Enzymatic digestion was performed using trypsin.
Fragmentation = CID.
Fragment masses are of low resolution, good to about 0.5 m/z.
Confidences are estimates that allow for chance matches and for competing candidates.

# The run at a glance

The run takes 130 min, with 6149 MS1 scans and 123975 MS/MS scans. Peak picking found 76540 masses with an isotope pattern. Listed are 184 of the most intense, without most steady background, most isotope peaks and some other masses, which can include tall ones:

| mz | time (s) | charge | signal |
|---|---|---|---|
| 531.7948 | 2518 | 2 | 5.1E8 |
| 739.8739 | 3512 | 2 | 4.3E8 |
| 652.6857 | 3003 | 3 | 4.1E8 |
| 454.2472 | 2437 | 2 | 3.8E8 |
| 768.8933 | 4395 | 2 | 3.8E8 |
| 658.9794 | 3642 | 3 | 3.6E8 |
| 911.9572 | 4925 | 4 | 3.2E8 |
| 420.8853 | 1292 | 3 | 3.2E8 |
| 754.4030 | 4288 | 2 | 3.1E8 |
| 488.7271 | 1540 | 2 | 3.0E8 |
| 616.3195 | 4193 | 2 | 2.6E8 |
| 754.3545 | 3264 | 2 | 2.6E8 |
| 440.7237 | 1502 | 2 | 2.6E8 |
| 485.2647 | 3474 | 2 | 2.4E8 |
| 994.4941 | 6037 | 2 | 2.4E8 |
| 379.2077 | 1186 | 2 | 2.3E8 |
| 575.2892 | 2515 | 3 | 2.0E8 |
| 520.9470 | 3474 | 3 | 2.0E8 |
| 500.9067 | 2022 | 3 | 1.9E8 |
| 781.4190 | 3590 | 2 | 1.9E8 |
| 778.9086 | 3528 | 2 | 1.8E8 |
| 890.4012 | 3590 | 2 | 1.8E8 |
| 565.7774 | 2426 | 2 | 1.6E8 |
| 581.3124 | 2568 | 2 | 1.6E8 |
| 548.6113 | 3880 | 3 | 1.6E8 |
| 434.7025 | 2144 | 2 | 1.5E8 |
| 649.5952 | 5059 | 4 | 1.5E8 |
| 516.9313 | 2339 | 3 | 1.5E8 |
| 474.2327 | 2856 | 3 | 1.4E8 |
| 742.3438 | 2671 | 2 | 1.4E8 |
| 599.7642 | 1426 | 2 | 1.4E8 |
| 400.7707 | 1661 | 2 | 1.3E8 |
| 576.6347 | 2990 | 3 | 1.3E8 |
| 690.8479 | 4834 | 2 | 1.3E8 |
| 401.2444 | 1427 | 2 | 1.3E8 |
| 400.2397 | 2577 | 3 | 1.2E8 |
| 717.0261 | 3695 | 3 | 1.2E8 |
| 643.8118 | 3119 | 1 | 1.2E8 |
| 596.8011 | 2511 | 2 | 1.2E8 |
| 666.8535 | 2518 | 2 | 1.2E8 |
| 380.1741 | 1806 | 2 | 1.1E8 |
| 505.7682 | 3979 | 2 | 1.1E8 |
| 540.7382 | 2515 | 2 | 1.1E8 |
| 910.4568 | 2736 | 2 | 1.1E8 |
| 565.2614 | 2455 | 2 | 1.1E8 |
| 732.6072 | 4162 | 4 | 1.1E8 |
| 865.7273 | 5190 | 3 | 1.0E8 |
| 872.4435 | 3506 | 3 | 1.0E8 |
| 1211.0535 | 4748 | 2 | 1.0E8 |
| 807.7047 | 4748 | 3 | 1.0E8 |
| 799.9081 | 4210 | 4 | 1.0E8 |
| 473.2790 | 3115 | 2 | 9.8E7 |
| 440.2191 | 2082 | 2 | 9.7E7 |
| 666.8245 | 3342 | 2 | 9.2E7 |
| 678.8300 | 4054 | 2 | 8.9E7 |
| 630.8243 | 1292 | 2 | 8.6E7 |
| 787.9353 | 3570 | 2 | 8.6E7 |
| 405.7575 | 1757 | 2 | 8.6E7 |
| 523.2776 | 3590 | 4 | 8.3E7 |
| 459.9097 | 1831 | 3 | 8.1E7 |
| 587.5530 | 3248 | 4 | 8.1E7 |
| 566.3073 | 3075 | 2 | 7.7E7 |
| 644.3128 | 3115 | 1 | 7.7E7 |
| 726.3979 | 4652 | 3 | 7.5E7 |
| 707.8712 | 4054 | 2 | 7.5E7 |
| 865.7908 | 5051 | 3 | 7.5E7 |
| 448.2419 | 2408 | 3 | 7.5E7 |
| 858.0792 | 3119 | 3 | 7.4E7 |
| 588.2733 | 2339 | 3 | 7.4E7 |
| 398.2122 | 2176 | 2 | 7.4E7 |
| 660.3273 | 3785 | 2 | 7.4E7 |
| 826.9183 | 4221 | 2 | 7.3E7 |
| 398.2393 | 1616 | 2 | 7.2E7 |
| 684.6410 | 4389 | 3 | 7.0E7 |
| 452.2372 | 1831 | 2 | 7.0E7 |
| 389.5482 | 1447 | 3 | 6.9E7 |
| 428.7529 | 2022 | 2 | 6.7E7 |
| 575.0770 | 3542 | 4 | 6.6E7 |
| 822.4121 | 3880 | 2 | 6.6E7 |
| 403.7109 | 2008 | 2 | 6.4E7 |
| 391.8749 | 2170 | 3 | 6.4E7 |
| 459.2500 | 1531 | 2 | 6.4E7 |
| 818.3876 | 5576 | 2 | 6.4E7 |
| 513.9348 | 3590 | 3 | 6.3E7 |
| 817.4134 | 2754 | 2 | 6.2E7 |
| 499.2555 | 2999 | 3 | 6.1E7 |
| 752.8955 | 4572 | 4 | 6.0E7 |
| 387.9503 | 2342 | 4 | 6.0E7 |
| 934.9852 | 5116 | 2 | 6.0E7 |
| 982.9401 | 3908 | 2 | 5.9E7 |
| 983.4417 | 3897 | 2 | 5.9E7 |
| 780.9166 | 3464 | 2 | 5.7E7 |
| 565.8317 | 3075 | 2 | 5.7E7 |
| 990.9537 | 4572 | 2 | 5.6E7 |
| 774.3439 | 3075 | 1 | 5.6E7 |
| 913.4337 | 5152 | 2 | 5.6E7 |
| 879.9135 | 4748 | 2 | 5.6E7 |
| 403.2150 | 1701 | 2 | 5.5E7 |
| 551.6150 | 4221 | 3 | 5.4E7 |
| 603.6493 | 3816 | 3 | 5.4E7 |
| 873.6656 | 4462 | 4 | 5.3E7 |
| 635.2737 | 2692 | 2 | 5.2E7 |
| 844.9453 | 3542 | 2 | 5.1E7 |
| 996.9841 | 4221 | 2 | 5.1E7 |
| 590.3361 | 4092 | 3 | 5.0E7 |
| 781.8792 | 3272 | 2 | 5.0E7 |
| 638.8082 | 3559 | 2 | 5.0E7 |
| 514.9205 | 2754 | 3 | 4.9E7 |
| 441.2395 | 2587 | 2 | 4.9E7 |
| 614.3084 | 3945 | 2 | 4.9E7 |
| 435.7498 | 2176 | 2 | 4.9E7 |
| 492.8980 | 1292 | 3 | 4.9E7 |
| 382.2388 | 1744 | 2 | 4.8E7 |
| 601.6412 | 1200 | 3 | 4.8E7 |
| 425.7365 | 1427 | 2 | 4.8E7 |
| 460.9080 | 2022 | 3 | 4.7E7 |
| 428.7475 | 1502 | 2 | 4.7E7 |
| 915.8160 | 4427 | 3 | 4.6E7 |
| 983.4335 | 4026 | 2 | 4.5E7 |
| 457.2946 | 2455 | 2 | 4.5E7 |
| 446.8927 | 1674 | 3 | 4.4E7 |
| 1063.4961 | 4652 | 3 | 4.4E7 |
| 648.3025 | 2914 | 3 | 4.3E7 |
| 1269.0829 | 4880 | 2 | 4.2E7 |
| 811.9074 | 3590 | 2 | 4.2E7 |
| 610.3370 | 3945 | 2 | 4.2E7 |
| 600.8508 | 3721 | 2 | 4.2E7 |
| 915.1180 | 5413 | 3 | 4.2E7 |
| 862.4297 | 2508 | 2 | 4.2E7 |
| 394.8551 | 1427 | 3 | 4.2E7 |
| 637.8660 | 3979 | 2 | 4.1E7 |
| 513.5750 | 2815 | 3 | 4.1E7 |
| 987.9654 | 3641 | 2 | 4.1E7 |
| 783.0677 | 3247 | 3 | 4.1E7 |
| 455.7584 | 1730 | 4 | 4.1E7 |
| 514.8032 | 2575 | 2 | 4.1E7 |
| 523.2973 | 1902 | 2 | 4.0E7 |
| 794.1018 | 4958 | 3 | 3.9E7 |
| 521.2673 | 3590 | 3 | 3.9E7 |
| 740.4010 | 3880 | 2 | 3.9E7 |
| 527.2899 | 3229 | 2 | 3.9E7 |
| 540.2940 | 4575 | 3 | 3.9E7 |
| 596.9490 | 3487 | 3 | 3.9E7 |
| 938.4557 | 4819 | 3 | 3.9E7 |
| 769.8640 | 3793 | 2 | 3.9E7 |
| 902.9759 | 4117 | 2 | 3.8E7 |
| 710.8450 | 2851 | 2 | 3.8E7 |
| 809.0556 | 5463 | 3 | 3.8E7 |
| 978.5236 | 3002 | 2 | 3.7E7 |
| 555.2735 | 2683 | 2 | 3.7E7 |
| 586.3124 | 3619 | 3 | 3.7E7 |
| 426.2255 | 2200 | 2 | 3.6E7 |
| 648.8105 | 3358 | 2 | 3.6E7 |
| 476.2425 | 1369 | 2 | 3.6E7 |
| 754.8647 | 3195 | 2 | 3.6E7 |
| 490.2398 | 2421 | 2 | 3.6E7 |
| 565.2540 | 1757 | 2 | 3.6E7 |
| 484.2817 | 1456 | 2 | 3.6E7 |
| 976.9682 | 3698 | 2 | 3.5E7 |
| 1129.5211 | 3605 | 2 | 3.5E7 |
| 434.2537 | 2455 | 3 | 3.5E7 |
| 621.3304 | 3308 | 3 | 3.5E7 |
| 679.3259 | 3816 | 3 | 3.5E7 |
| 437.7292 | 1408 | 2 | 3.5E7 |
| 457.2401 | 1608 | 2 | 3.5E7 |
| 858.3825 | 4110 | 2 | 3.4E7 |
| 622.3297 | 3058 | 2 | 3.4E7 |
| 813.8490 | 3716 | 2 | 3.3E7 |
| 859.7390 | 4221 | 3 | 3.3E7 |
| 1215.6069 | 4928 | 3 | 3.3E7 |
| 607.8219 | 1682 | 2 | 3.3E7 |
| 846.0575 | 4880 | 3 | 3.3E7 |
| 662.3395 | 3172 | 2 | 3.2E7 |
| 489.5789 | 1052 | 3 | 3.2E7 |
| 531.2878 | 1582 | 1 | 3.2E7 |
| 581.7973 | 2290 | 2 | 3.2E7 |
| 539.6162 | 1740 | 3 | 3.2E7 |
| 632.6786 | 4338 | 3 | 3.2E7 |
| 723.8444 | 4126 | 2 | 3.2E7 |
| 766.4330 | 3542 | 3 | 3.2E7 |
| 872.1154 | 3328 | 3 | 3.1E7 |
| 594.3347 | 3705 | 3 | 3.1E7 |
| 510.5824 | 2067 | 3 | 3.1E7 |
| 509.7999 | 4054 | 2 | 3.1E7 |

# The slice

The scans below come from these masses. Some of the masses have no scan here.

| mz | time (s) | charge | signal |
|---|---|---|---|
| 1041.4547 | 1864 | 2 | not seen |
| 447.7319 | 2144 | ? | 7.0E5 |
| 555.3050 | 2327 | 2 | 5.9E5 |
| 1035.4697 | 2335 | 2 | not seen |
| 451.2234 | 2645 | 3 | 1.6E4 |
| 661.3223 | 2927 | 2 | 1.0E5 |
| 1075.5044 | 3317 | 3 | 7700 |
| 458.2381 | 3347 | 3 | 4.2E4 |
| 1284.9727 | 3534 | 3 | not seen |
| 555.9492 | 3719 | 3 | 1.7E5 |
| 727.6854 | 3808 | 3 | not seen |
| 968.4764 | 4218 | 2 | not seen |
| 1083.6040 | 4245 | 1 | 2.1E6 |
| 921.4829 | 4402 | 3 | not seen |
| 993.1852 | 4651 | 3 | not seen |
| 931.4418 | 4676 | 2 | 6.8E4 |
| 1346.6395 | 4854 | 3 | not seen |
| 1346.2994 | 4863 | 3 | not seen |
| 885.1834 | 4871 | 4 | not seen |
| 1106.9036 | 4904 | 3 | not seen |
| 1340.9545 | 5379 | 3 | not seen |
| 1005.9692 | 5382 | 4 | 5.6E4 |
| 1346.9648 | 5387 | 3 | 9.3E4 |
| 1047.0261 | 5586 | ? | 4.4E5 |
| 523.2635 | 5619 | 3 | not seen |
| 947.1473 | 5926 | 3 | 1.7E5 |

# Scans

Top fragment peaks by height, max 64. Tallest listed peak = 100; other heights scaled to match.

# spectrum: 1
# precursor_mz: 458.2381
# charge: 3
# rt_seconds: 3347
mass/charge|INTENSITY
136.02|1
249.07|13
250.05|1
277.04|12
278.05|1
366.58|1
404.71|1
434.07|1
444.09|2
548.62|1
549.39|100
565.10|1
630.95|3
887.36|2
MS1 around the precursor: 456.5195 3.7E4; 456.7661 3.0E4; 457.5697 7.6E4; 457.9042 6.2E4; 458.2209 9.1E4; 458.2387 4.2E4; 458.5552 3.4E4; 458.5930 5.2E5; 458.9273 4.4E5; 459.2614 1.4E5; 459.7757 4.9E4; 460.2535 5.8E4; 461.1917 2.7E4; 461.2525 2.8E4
Likeliest peptide: not identified

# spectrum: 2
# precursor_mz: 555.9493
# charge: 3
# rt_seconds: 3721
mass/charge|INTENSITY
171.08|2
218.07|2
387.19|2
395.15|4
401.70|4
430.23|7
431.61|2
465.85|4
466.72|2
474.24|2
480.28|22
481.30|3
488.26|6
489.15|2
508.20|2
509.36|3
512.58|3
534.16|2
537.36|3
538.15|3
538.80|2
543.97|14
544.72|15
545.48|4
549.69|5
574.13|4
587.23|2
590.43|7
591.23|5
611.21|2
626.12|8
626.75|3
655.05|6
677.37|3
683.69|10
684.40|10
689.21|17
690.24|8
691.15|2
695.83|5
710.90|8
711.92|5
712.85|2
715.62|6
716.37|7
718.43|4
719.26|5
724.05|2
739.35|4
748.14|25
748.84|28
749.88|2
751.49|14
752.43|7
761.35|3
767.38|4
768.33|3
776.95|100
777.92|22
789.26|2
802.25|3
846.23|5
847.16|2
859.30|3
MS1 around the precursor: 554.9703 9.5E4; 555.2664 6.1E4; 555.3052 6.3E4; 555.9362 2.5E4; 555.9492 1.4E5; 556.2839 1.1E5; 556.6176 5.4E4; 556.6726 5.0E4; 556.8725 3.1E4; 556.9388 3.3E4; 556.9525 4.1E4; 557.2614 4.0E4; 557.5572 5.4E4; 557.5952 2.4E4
Likeliest peptide: IGEDYISDLDQ(deam)LRK
Assignment confidence: 95%
Peaks accounted for:
171.08 b2
544.72 y9^2
683.69 y11^2
748.84 y12^2
751.49 b13-H2O^2
776.95 y13^2

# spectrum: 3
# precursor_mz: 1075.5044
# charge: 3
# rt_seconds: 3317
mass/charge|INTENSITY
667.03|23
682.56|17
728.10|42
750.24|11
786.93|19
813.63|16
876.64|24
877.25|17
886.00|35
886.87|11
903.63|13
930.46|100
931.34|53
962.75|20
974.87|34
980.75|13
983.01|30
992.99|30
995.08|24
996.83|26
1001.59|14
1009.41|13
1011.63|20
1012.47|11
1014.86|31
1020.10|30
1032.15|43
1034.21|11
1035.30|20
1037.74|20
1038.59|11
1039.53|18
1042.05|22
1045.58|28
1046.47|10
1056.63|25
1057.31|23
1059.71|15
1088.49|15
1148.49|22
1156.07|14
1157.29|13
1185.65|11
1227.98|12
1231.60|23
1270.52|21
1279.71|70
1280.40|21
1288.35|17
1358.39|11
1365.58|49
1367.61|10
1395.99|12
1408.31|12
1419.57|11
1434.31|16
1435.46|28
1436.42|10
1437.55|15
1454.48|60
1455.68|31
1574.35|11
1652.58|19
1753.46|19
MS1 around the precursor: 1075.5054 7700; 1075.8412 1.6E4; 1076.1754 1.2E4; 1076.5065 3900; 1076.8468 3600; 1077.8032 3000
Likeliest peptide: (ac)-MEINHPDQLSVEHPTPPGDSSSLNQNGPGK
Assignment confidence: 90%
Peaks accounted for:
667.03 b5
728.10 y15^2
786.93 b13^2
886.00 b15^2
974.87 y28^3
983.01 b17^2
1009.41 y20^2
1011.63 b18^2
1088.49 y11
1156.07 b21^2
1279.71 y25^2
1288.35 b11-H2O
1434.31 b26^2
1435.46 b12
1436.42 b12+i
1454.48 y15
1455.68 y15+i
1652.58 y17 or b14-NH3

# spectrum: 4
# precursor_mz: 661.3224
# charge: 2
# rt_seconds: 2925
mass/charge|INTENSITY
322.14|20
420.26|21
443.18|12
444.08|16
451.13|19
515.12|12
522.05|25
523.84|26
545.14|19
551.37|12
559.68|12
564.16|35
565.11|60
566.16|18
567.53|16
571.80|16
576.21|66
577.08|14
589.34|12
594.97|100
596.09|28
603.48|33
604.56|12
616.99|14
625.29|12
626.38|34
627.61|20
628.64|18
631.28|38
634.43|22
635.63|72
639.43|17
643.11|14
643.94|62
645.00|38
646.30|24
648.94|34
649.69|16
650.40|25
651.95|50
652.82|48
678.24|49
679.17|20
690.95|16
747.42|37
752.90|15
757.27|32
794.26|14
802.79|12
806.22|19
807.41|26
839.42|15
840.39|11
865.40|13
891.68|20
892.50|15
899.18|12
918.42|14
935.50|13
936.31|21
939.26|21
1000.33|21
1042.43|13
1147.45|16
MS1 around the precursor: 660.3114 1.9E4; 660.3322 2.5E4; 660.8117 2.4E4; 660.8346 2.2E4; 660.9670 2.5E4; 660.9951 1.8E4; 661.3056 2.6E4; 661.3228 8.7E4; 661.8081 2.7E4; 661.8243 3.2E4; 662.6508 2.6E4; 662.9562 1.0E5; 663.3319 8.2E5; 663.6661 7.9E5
Likeliest peptide: GLSQEQ(deam)LNEFR
Assignment confidence: 60%
Other contenders: GLSQ(deam)EQLNEFR [20%]; GLSQEQLN(deam)EFR [10%]
Same sequence; the site is what is uncertain.
Peaks accounted for, assuming the first:
322.14 y2
451.13 y3
515.12 b5
565.11 y4
566.16 y4+i
576.21 y9^2
651.95 prec-H2O^2
678.24 y5
679.17 y5+i
757.27 b7
807.41 y6
936.31 y7
1000.33 b9
1147.45 b10

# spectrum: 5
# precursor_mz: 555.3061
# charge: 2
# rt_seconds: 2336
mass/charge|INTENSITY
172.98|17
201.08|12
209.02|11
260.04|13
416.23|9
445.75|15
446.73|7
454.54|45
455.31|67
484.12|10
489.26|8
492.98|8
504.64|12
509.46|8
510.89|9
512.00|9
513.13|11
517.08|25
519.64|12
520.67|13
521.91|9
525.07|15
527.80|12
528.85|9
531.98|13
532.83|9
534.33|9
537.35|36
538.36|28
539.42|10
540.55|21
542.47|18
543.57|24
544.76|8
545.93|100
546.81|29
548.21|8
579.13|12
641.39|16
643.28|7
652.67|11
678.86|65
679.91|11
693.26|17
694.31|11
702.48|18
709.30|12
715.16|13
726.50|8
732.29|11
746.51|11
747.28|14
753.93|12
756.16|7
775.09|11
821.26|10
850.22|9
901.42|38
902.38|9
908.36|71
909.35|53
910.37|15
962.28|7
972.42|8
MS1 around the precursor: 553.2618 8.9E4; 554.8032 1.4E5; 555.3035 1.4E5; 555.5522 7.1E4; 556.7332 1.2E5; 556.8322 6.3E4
Likeliest peptide: SLSQNYGVLK with an M+1 precursor
Assignment confidence: 90%
Peaks accounted for:
172.98 a2
201.08 b2
260.04 y2 or a3
416.23 y4 or b4
454.54 y8^2
513.13 b5-NH3
545.93 prec-H2O^2
579.13 y5
693.26 y6 or b6
732.29 b7-H2O
821.26 y7
908.36 y8
962.28 b9

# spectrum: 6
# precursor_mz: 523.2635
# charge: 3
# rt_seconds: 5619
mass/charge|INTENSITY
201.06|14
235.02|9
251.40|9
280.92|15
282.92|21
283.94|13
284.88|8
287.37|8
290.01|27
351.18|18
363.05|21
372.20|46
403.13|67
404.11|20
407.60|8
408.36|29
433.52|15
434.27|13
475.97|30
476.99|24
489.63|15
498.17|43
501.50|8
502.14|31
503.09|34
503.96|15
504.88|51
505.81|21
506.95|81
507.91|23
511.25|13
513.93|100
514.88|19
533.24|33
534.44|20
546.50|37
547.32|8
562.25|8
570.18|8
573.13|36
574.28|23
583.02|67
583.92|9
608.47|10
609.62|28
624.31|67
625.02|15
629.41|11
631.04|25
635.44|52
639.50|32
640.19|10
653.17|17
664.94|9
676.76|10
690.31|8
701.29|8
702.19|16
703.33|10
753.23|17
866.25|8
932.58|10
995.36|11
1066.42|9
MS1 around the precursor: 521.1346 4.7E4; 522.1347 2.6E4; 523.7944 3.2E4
Likeliest peptide: DFNVGGYIQ(deam)AVLDR
Assignment confidence: 85%
Other contenders: DFN(deam)VGGYIQAVLDR [10%]
Same sequence; the site is what is uncertain.
Peaks accounted for, assuming the first:
235.02 a2
290.01 y2
403.13 y3
404.11 y3+i
408.36 y7^2
433.52 b8^2
475.97 b4
498.17 b9^2
502.14 y4
533.24 b5
546.50 y10^2
562.25 a6
573.13 y5
583.02 b11^2
639.50 b12^2
653.17 y12^2
702.19 y6
753.23 b7
866.25 b8
995.36 b9
1066.42 b10

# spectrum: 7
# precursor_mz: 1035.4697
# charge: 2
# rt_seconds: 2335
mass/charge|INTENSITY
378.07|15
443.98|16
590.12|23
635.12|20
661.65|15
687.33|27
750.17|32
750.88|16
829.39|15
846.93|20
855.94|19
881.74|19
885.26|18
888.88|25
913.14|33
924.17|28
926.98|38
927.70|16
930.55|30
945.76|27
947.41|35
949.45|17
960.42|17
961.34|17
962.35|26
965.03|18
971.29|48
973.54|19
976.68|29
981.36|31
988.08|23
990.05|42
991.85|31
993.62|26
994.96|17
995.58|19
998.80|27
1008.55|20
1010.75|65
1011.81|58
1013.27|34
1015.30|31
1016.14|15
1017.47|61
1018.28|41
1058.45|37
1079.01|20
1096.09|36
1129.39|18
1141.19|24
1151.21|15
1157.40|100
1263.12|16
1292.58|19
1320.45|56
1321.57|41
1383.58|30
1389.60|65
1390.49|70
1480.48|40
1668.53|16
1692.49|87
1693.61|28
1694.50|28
Likeliest peptide: RFVFHNEQVYC(cam)PDC(cam)AK
Assignment confidence: 99%
Peaks accounted for:
378.07 y3
590.12 y5
635.12 y10^2
687.33 b5
750.17 y6
846.93 b13^2
913.14 y7
926.98 b14^2
962.35 b15^2
1058.45 b8
1129.39 a9
1157.40 b9
1320.45 b10
1321.57 b10+i
1383.58 y11
1480.48 b11
1692.49 b13
1693.61 b13+i

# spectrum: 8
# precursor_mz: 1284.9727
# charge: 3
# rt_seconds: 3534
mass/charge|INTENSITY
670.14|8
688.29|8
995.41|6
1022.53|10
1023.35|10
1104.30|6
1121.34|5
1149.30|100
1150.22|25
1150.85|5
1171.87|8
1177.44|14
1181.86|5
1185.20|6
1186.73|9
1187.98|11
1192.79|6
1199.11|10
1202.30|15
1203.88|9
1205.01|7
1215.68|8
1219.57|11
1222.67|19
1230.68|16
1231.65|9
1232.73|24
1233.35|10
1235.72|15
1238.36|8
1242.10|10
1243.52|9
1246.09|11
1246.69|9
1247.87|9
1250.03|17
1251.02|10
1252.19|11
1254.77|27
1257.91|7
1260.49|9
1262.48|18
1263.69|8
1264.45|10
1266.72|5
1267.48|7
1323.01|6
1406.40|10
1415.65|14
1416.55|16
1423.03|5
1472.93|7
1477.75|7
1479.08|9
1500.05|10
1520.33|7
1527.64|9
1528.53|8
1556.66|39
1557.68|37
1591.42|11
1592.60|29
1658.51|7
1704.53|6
Likeliest peptide: KGSPDQPQALPLPEQAQEQAQEQAQEQVQPKPLES with an M+1 precursor
Assignment confidence: 45%
Peaks accounted for:
1022.53 b10
1215.68 b12-NH3
1232.73 b12
1250.03 b23^2 or b34^3
1262.48 y22^2
1415.65 y25^2
1527.64 b28^2
1704.53 b31^2

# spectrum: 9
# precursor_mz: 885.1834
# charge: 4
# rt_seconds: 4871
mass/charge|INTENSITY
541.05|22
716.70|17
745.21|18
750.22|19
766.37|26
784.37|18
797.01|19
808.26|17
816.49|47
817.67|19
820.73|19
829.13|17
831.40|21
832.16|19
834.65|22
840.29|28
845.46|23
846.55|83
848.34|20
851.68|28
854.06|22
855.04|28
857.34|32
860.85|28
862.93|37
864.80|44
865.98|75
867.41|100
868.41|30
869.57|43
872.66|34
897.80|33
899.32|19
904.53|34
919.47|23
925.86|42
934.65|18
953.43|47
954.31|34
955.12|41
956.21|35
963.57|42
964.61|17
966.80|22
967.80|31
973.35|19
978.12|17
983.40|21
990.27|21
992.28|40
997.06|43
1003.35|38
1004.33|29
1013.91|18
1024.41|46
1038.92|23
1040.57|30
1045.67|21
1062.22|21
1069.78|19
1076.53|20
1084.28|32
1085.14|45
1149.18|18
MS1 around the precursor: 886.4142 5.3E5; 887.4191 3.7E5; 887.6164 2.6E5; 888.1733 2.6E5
Likeliest peptide: DPTNIKWGEAGAEYVVESTGVFTTMEKAGAHLK with an M+1 precursor
Assignment confidence: 55%
Other contenders: DPTN(deam)IKWGEAGAEYVVESTGVFTTMEKAGAHLK [30%]
The extra dalton could be deamidation or an isotope peak.
Peaks accounted for, assuming the first:
816.49 b15^2
865.98 b16^2
953.43 y18^2
1003.35 y19^2
1149.18 y21^2

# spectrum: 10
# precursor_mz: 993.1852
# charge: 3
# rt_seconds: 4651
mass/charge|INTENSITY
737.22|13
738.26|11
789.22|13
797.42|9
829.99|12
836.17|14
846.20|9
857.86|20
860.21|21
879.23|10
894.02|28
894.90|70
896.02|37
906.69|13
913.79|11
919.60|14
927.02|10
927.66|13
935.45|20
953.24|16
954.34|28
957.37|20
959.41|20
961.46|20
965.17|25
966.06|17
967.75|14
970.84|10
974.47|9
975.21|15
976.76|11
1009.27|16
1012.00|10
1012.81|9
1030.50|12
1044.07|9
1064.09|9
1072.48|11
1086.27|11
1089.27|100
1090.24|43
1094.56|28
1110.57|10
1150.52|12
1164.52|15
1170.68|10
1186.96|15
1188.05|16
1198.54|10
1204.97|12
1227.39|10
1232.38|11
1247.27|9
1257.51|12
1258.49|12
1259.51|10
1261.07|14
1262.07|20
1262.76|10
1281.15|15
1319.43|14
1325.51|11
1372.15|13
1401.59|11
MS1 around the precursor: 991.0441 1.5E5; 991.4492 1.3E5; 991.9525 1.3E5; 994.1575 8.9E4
Likeliest peptide: SHNTEPGLVLTLGQGDVGQ(deam)LGLGESVLER with an M+1 precursor
Assignment confidence: 40%
Other contenders: SHNTEPGLVLTLGQ(deam)GDVGQLGLGESVLER with an M+1 precursor [30%]
Peaks accounted for, assuming the first:
789.22 y7
836.17 b8
857.86 y17^2
860.21 b17^2
935.45 b9
953.24 b19^2
959.41 y9
965.17 y19^2
1030.50 b10-H2O
1072.48 y10
1094.56 b22^2
1258.49 y12
1259.51 y12+i
1401.59 b28^2

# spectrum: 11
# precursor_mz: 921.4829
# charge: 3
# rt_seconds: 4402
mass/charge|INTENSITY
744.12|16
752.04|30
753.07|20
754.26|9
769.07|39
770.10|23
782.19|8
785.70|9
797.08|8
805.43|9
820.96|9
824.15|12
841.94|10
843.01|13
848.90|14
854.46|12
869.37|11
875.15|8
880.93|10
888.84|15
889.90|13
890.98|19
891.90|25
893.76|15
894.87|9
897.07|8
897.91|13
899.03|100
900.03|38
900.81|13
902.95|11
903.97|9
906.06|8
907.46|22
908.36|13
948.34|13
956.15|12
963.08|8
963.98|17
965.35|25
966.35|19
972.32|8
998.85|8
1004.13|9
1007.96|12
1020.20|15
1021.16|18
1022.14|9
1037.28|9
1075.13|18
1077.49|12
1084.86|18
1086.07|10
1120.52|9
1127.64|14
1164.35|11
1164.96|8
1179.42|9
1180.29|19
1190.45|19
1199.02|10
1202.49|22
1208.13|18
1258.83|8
Likeliest peptide: unassigned

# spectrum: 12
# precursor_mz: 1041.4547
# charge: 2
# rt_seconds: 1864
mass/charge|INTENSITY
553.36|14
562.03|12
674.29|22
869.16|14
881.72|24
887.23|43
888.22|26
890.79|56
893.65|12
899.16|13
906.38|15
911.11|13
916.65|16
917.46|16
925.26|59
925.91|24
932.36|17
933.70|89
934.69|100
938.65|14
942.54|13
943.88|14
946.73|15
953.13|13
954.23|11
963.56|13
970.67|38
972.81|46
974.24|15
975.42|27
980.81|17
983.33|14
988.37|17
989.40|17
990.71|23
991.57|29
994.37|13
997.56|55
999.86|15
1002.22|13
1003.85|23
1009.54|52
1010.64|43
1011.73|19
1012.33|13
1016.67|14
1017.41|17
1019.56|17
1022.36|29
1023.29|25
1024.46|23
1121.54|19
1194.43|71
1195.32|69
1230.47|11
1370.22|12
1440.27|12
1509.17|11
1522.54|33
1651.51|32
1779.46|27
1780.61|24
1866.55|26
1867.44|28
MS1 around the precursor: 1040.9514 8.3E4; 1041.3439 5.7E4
Likeliest peptide: AAQSPQ(deam)QHSSGDPTEEESPV
Assignment confidence: 30%
Other contenders: AAQSPQQ(deam)HSSGDPTEEESPV [30%]; AAQSPQQHSSGDPTEEESPV with an M+1 precursor [15%]; AAQ(deam)SPQQHSSGDPTEEESPV [10%]
Peaks accounted for, assuming the first:
869.16 y8-H2O
887.23 y8
888.22 y8+i
890.79 b17^2
906.38 y17^2
934.69 b18^2
970.67 y18^2
1002.22 y9
1522.54 b15
1651.51 b16
1780.61 b17

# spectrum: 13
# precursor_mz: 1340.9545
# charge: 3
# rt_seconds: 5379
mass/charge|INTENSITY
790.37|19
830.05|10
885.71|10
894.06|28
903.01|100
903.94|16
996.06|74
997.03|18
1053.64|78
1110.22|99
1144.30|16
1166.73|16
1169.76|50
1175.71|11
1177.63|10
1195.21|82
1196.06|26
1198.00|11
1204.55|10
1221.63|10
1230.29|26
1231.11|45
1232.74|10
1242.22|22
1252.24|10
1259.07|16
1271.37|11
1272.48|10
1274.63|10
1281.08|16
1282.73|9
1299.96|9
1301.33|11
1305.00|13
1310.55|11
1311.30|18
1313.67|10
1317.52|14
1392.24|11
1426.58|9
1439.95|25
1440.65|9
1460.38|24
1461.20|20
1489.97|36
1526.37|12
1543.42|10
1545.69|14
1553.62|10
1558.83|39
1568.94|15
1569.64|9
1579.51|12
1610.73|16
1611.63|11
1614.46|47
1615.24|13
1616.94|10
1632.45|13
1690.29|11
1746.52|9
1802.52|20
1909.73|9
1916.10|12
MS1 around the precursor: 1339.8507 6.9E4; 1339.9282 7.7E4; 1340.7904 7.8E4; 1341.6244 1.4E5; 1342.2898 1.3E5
Likeliest peptide: (pyro)-QAIDDDC(cam)NQTGQMTAGLLDWPQGTFASQVTLEGDKVK
Assignment confidence: 90%
Peaks accounted for:
790.37 y15^2
903.01 y17^2
996.06 y18^2
1053.64 y19^2
1110.22 y20^2
1144.30 b10
1166.73 y21^2
1195.21 y22^2
1221.63 b22^2 or y23-H2O^2
1231.11 y23^2
1274.63 y12
1281.08 y24^2
1311.30 b12-H2O
1460.38 b13
1461.20 b13+i
1489.97 y28^2
1543.42 b14-H2O
1553.62 y29^2
1610.73 y30^2
1614.46 b15-H2O
1616.94 b30^2
1632.45 b15
1802.52 b17

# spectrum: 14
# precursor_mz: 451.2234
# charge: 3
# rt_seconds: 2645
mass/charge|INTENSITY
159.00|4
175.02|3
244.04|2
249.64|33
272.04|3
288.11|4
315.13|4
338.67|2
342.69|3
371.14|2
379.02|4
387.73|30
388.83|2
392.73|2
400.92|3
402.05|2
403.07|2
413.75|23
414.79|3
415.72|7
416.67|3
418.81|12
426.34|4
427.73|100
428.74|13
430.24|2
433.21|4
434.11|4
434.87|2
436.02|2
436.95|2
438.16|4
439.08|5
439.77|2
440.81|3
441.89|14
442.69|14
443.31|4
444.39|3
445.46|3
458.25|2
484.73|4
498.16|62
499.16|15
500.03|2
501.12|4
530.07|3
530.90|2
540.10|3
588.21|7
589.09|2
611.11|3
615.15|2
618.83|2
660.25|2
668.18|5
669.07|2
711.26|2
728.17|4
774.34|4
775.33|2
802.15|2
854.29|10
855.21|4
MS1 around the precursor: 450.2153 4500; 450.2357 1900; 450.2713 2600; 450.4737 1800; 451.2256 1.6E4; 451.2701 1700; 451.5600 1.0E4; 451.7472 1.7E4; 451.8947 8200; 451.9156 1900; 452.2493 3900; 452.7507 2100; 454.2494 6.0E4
Likeliest peptide: LHCSVAGWPEPR
Assignment confidence: 99%
Peaks accounted for:
159.00 immonium W
175.02 y1
249.64 y4^2
272.04 y2
371.14 y6^2
413.75 y11^3
418.81 b8-H2O^2
427.73 b8^2
498.16 y4
499.16 y4+i
540.10 b5
668.18 b7
669.07 b7+i
854.29 b8
855.21 b8+i

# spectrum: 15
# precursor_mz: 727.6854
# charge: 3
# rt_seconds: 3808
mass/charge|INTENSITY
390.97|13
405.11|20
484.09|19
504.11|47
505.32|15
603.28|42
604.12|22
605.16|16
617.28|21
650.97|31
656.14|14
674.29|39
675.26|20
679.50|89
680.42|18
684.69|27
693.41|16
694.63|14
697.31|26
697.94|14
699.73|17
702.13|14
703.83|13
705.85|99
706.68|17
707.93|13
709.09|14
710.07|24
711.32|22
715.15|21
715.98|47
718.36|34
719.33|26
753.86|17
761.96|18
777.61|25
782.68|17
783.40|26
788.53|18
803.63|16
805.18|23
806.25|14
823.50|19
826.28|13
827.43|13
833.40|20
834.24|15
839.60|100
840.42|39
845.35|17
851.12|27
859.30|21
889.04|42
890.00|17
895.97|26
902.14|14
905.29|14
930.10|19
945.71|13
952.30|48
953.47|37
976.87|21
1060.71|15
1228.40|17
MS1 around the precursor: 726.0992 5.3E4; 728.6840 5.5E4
Likeliest peptide: YQVITN(deam)GGQC(cam)EAELIVEEK
Assignment confidence: 60%
Other contenders: YQVITNGGQ(deam)C(cam)EAELIVEEK [25%]; YQ(deam)VITNGGQC(cam)EAELIVEEK [10%]
Same sequence; the site is what is uncertain.
Peaks accounted for, assuming the first:
390.97 b3
405.11 y3
504.11 y4 or b4
617.28 y5
674.29 y11^2
782.68 b14^2
839.60 b15^2 or y15^2
859.30 y7
889.04 b16^2
895.97 y16^2
945.71 y17^2

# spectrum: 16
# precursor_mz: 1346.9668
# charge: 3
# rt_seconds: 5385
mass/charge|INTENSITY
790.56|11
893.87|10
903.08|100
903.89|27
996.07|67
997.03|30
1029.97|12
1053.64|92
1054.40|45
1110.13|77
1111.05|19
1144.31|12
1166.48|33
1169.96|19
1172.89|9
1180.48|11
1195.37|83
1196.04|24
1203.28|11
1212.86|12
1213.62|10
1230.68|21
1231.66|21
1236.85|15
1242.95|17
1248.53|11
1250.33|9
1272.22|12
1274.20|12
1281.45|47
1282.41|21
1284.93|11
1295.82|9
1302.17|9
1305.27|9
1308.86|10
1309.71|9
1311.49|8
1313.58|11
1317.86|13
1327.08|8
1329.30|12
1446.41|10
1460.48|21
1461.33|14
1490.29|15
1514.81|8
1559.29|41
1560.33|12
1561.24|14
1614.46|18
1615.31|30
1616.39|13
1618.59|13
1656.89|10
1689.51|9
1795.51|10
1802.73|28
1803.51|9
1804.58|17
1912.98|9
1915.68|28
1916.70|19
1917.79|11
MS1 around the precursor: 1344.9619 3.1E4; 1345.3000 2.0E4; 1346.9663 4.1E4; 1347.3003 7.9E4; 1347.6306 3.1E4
Likeliest peptide: QAIDDDC(cam)NQTGQMTAGLLDWPQGTFASQVTLEGDKVK with an M+1 precursor
Assignment confidence: 70%
Other contenders: QAIDDDC(cam)NQTGQ(deam)MTAGLLDWPQGTFASQVTLEGDKVK [10%]
The extra dalton could be deamidation or an isotope peak.
Peaks accounted for, assuming the first:
790.56 y15^2
903.08 y17^2
996.07 y18^2
1053.64 y19^2
1110.13 y20^2
1166.48 y21^2 or b21^2
1195.37 y22^2
1281.45 y24^2
1460.48 b13-NH3
1461.33 b13-NH3+i
1802.73 b17-NH3

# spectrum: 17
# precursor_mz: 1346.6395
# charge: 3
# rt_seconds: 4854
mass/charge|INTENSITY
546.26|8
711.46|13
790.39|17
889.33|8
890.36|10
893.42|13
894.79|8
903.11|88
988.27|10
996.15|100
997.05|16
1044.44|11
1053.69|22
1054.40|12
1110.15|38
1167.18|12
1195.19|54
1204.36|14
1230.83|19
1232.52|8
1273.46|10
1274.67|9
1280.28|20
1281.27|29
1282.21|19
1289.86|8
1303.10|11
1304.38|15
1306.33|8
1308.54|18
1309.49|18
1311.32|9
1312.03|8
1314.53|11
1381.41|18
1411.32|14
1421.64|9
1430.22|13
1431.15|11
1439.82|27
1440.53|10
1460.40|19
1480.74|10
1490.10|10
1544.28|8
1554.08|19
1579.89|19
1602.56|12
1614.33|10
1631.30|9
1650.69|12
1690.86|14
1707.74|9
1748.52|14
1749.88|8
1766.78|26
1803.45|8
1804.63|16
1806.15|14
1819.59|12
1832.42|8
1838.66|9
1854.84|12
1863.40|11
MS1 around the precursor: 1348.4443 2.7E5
Compared with scan 13, the neutral mass is about 17.05 Da heavier. The peaks in common include that scan's y18^2, y19^2, y20^2, y22^2, y23^2, y24^2, y28^2 and y29^2. Moved by the same mass: scan 13's b17 to 1819.59.
Likeliest peptide: QAIDDDC(cam)NQTGQMTAGLLDWPQGTFASQVTLEGDKVK
Assignment confidence: 99%
Peaks accounted for:
546.26 y5
711.46 y13^2
889.33 y8
903.11 y17^2
996.15 y18^2
1053.69 y19^2
1110.15 y20^2
1195.19 y22^2
1204.36 y33^3
1230.83 y23^2
1281.27 y24^2
1309.49 b24^2
1421.64 y13
1490.10 y28^2
1554.08 y29^2
1579.89 y15
1690.86 y31^2 or y16-NH3
1707.74 y16
1748.52 y32^2
1806.15 y33^2
1819.59 b17
1863.40 y34^2

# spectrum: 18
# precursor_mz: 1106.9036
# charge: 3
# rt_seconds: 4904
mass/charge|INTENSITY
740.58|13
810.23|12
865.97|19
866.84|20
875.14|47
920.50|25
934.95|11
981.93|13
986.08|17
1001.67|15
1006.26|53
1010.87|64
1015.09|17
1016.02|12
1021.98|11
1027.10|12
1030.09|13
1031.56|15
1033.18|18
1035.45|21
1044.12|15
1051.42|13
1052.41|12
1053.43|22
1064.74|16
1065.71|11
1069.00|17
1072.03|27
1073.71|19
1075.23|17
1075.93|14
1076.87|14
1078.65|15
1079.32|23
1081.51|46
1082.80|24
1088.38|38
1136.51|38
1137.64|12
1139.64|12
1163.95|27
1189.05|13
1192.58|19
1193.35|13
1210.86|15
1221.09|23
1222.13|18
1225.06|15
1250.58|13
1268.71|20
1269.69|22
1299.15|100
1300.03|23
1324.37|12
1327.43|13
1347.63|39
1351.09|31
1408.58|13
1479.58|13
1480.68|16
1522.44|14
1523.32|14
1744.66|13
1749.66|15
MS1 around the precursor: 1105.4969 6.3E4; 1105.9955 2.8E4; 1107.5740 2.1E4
Likeliest peptide: QIPLQSPDLEFGSGFQPQ(deam)VLPTQPSPVAPSR
Assignment confidence: 30%
Other contenders: QIPLQSPDLEFGSGFQ(deam)PQVLPTQPSPVAPSR [10%]
Same sequence; the site is what is uncertain.
Peaks accounted for, assuming the first:
920.50 y9-H2O
986.08 b18^2
1035.45 b19^2
1136.51 y11
1137.64 y11+i
1163.95 y22^2
1221.09 y23^2
1250.58 b11-H2O
1268.71 b11
1347.63 b25^2
1480.68 b28^2
1744.66 b16

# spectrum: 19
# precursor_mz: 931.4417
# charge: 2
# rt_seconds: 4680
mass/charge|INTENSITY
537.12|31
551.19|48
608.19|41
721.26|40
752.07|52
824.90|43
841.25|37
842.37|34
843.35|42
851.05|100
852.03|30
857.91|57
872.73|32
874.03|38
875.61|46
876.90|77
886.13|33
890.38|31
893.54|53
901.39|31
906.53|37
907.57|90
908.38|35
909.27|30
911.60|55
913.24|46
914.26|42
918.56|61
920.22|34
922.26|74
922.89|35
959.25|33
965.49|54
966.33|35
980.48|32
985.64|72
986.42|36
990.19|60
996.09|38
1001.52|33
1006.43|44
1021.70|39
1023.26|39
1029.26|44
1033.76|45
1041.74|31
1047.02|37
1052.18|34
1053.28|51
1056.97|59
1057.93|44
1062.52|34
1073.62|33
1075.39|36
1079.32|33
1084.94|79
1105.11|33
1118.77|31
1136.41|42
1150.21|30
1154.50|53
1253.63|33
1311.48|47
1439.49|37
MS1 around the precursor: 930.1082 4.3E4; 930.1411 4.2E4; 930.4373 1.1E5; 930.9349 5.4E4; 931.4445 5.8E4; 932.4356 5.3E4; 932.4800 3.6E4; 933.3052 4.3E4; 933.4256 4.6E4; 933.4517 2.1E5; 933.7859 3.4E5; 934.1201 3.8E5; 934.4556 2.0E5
Likeliest peptide: NVFSMFDQTQIQEFK
Assignment confidence: 99%
Peaks accounted for:
551.19 y4
824.90 y13^2
841.25 b7
893.54 y7
922.26 prec-H2O^2
1021.70 y8
1136.41 y9
1311.48 b11
1439.49 b12

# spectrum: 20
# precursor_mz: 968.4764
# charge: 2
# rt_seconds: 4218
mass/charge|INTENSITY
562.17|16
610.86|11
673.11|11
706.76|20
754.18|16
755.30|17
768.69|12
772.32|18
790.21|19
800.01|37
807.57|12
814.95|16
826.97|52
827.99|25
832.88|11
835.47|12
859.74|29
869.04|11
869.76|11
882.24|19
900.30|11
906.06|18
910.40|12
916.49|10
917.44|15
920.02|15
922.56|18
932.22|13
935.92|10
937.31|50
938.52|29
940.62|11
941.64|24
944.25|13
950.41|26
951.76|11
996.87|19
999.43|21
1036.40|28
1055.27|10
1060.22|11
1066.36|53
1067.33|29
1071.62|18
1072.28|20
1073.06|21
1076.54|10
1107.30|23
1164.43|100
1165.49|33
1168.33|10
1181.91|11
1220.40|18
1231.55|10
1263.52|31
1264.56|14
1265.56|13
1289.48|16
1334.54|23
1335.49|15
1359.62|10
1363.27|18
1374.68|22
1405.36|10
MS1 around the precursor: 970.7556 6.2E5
Likeliest peptide: TGGVDTAAVGAVFDISNADR
Assignment confidence: 99%
Peaks accounted for:
562.17 y5
673.11 b8
772.32 b9
790.21 y7
882.24 b11-H2O
900.30 b11
937.31 y8
999.43 b12
1036.40 y9
1107.30 y10
1164.43 y11
1165.49 y11+i
1263.52 y12
1264.56 y12+i
1334.54 y13
1335.49 y13+i
1374.68 b15

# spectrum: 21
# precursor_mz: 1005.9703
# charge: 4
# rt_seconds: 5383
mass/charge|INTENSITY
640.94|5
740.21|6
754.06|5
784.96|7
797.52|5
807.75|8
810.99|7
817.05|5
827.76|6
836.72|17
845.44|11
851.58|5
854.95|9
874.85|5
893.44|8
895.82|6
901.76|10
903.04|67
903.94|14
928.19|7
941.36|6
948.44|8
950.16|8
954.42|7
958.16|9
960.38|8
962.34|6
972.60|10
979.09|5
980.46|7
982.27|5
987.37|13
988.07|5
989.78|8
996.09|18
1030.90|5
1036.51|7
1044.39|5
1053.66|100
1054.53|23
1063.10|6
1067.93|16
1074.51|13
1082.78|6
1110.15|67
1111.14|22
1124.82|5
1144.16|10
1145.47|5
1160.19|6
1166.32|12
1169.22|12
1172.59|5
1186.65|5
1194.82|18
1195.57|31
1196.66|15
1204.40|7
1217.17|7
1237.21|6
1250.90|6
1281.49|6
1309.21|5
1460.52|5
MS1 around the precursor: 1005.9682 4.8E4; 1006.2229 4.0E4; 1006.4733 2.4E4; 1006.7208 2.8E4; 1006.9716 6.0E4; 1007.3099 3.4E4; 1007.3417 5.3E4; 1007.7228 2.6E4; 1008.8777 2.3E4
The same neutral mass as scan 13, at another charge and at about the same time. Shared peaks include scan 13's b13, y17^2, y18^2, y19^2, y20^2 and y22^2.
Likeliest peptide: (pyro)-QAIDDDC(cam)NQTGQMTAGLLDWPQGTFASQVTLEGDKVK
Assignment confidence: 90%
Peaks accounted for:
845.44 b16^2 or y16-H2O^2
903.04 y17^2
996.09 y18^2
1053.66 y19^2
1074.51 y30^3
1110.15 y20^2
1166.32 y32^3 or y21^2
1195.57 y22^2
1460.52 b13

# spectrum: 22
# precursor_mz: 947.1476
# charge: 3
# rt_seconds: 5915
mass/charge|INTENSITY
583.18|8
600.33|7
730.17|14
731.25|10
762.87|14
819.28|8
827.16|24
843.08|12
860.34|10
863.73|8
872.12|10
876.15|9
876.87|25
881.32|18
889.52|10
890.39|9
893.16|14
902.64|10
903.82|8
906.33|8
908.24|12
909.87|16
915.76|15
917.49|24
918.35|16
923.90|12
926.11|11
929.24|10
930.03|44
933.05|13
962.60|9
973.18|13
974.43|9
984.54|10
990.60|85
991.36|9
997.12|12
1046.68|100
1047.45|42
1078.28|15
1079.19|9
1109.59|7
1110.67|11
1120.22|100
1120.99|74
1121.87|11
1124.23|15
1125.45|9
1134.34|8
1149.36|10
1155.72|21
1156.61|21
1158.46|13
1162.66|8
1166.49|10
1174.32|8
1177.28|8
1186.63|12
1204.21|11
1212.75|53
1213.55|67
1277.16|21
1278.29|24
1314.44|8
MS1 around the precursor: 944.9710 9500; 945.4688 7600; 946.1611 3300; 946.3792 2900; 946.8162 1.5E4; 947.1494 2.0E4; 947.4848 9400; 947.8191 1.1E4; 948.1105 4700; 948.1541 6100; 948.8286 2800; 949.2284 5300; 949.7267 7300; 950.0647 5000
Likeliest peptide: GDLENAFLNLVQC(cam)IQNKPLYFADR with an M+1 precursor
Assignment confidence: 80%
Other contenders: GDLENAFLNLVQ(deam)C(cam)IQNKPLYFADR [5%]
Peaks accounted for, assuming the first:
583.18 b6-NH3
600.33 b6
762.87 y12^2
827.16 y13^2
860.34 b8
881.32 y7
906.33 b16-H2O^2
915.76 b16^2
933.05 y15^2
1046.68 y17^2
1120.22 y18^2
1155.72 y19^2
1166.49 b20^2
1186.63 b11
1212.75 y20^2
1277.16 y21^2

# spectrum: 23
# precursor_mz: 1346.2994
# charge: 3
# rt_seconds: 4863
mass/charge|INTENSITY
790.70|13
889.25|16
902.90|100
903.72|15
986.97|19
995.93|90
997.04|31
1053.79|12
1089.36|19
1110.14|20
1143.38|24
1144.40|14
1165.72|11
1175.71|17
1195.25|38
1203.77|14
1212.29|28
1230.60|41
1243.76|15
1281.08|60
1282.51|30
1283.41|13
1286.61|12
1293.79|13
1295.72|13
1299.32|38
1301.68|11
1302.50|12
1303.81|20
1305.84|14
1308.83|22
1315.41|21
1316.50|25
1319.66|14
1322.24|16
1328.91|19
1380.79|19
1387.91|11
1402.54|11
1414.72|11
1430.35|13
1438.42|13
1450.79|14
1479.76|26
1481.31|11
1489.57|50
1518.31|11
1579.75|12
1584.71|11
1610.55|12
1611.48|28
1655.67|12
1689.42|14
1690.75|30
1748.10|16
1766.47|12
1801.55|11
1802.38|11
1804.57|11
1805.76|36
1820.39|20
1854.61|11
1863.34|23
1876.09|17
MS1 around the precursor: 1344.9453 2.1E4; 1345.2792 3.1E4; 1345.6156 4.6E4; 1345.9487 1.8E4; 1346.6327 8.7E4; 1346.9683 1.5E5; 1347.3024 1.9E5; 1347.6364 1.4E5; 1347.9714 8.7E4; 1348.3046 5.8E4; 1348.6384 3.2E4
Relative to scan 21, this peptide measures about 16.02 Da heavier. The peaks in common include that scan's y17^2, y18^2, y19^2, y20^2 and y22^2.
Likeliest peptide: (pyro)-QAIDDDC(cam)NQTGQM(ox)TAGLLDWPQGTFASQVTLEGDKVK
Assignment confidence: 90%
Peaks accounted for:
790.70 y15^2
902.90 y17^2
995.93 y18^2
1053.79 y19^2
1110.14 y20^2
1165.72 b21^2
1195.25 y22^2
1203.77 y11
1230.60 y23^2
1281.08 y24^2
1308.83 b24^2
1579.75 y15

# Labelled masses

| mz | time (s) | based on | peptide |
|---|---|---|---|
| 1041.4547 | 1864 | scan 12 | AAQSPQ(deam)QHSSGDPTEEESPV (modification uncertain) |
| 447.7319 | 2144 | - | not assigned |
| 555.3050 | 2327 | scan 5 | SLSQNYGVLK with an M+1 precursor |
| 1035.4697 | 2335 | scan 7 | RFVFHNEQVYC(cam)PDC(cam)AK |
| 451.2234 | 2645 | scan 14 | LHCSVAGWPEPR |
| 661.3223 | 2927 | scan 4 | GLSQEQ(deam)LNEFR (site uncertain) |
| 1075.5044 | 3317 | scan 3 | (ac)-MEINHPDQLSVEHPTPPGDSSSLNQNGPGK |
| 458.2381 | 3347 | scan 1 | not assigned |
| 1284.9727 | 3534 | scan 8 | KGSPDQPQALPLPEQAQEQAQEQAQEQVQPKPLES with an M+1 precursor (only a guess) |
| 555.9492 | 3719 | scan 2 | IGEDYISDLDQ(deam)LRK |
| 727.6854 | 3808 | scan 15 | YQVITN(deam)GGQC(cam)EAELIVEEK (site uncertain) |
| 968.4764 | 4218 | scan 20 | TGGVDTAAVGAVFDISNADR |
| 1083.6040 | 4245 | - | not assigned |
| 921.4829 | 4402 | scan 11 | not assigned |
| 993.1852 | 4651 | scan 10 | SHNTEPGLVLTLGQGDVGQ(deam)LGLGESVLER with an M+1 precursor (only a guess) |
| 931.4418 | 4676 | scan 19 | NVFSMFDQTQIQEFK |
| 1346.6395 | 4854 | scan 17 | QAIDDDC(cam)NQTGQMTAGLLDWPQGTFASQVTLEGDKVK |
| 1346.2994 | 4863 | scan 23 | (pyro)-QAIDDDC(cam)NQTGQM(ox)TAGLLDWPQGTFASQVTLEGDKVK |
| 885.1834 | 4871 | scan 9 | DPTNIKWGEAGAEYVVESTGVFTTMEKAGAHLK with an M+1 precursor (uncertain) |
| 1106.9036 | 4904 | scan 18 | QIPLQSPDLEFGSGFQPQ(deam)VLPTQPSPVAPSR (only a guess) |
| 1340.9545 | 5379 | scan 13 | (pyro)-QAIDDDC(cam)NQTGQMTAGLLDWPQGTFASQVTLEGDKVK |
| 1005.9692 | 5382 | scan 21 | (pyro)-QAIDDDC(cam)NQTGQMTAGLLDWPQGTFASQVTLEGDKVK |
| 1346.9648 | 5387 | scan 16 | QAIDDDC(cam)NQTGQMTAGLLDWPQGTFASQVTLEGDKVK with an M+1 precursor (uncertain) |
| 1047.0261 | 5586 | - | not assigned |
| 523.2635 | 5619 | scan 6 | DFNVGGYIQ(deam)AVLDR (site uncertain) |
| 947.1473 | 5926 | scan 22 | GDLENAFLNLVQC(cam)IQNKPLYFADR with an M+1 precursor (modification uncertain) |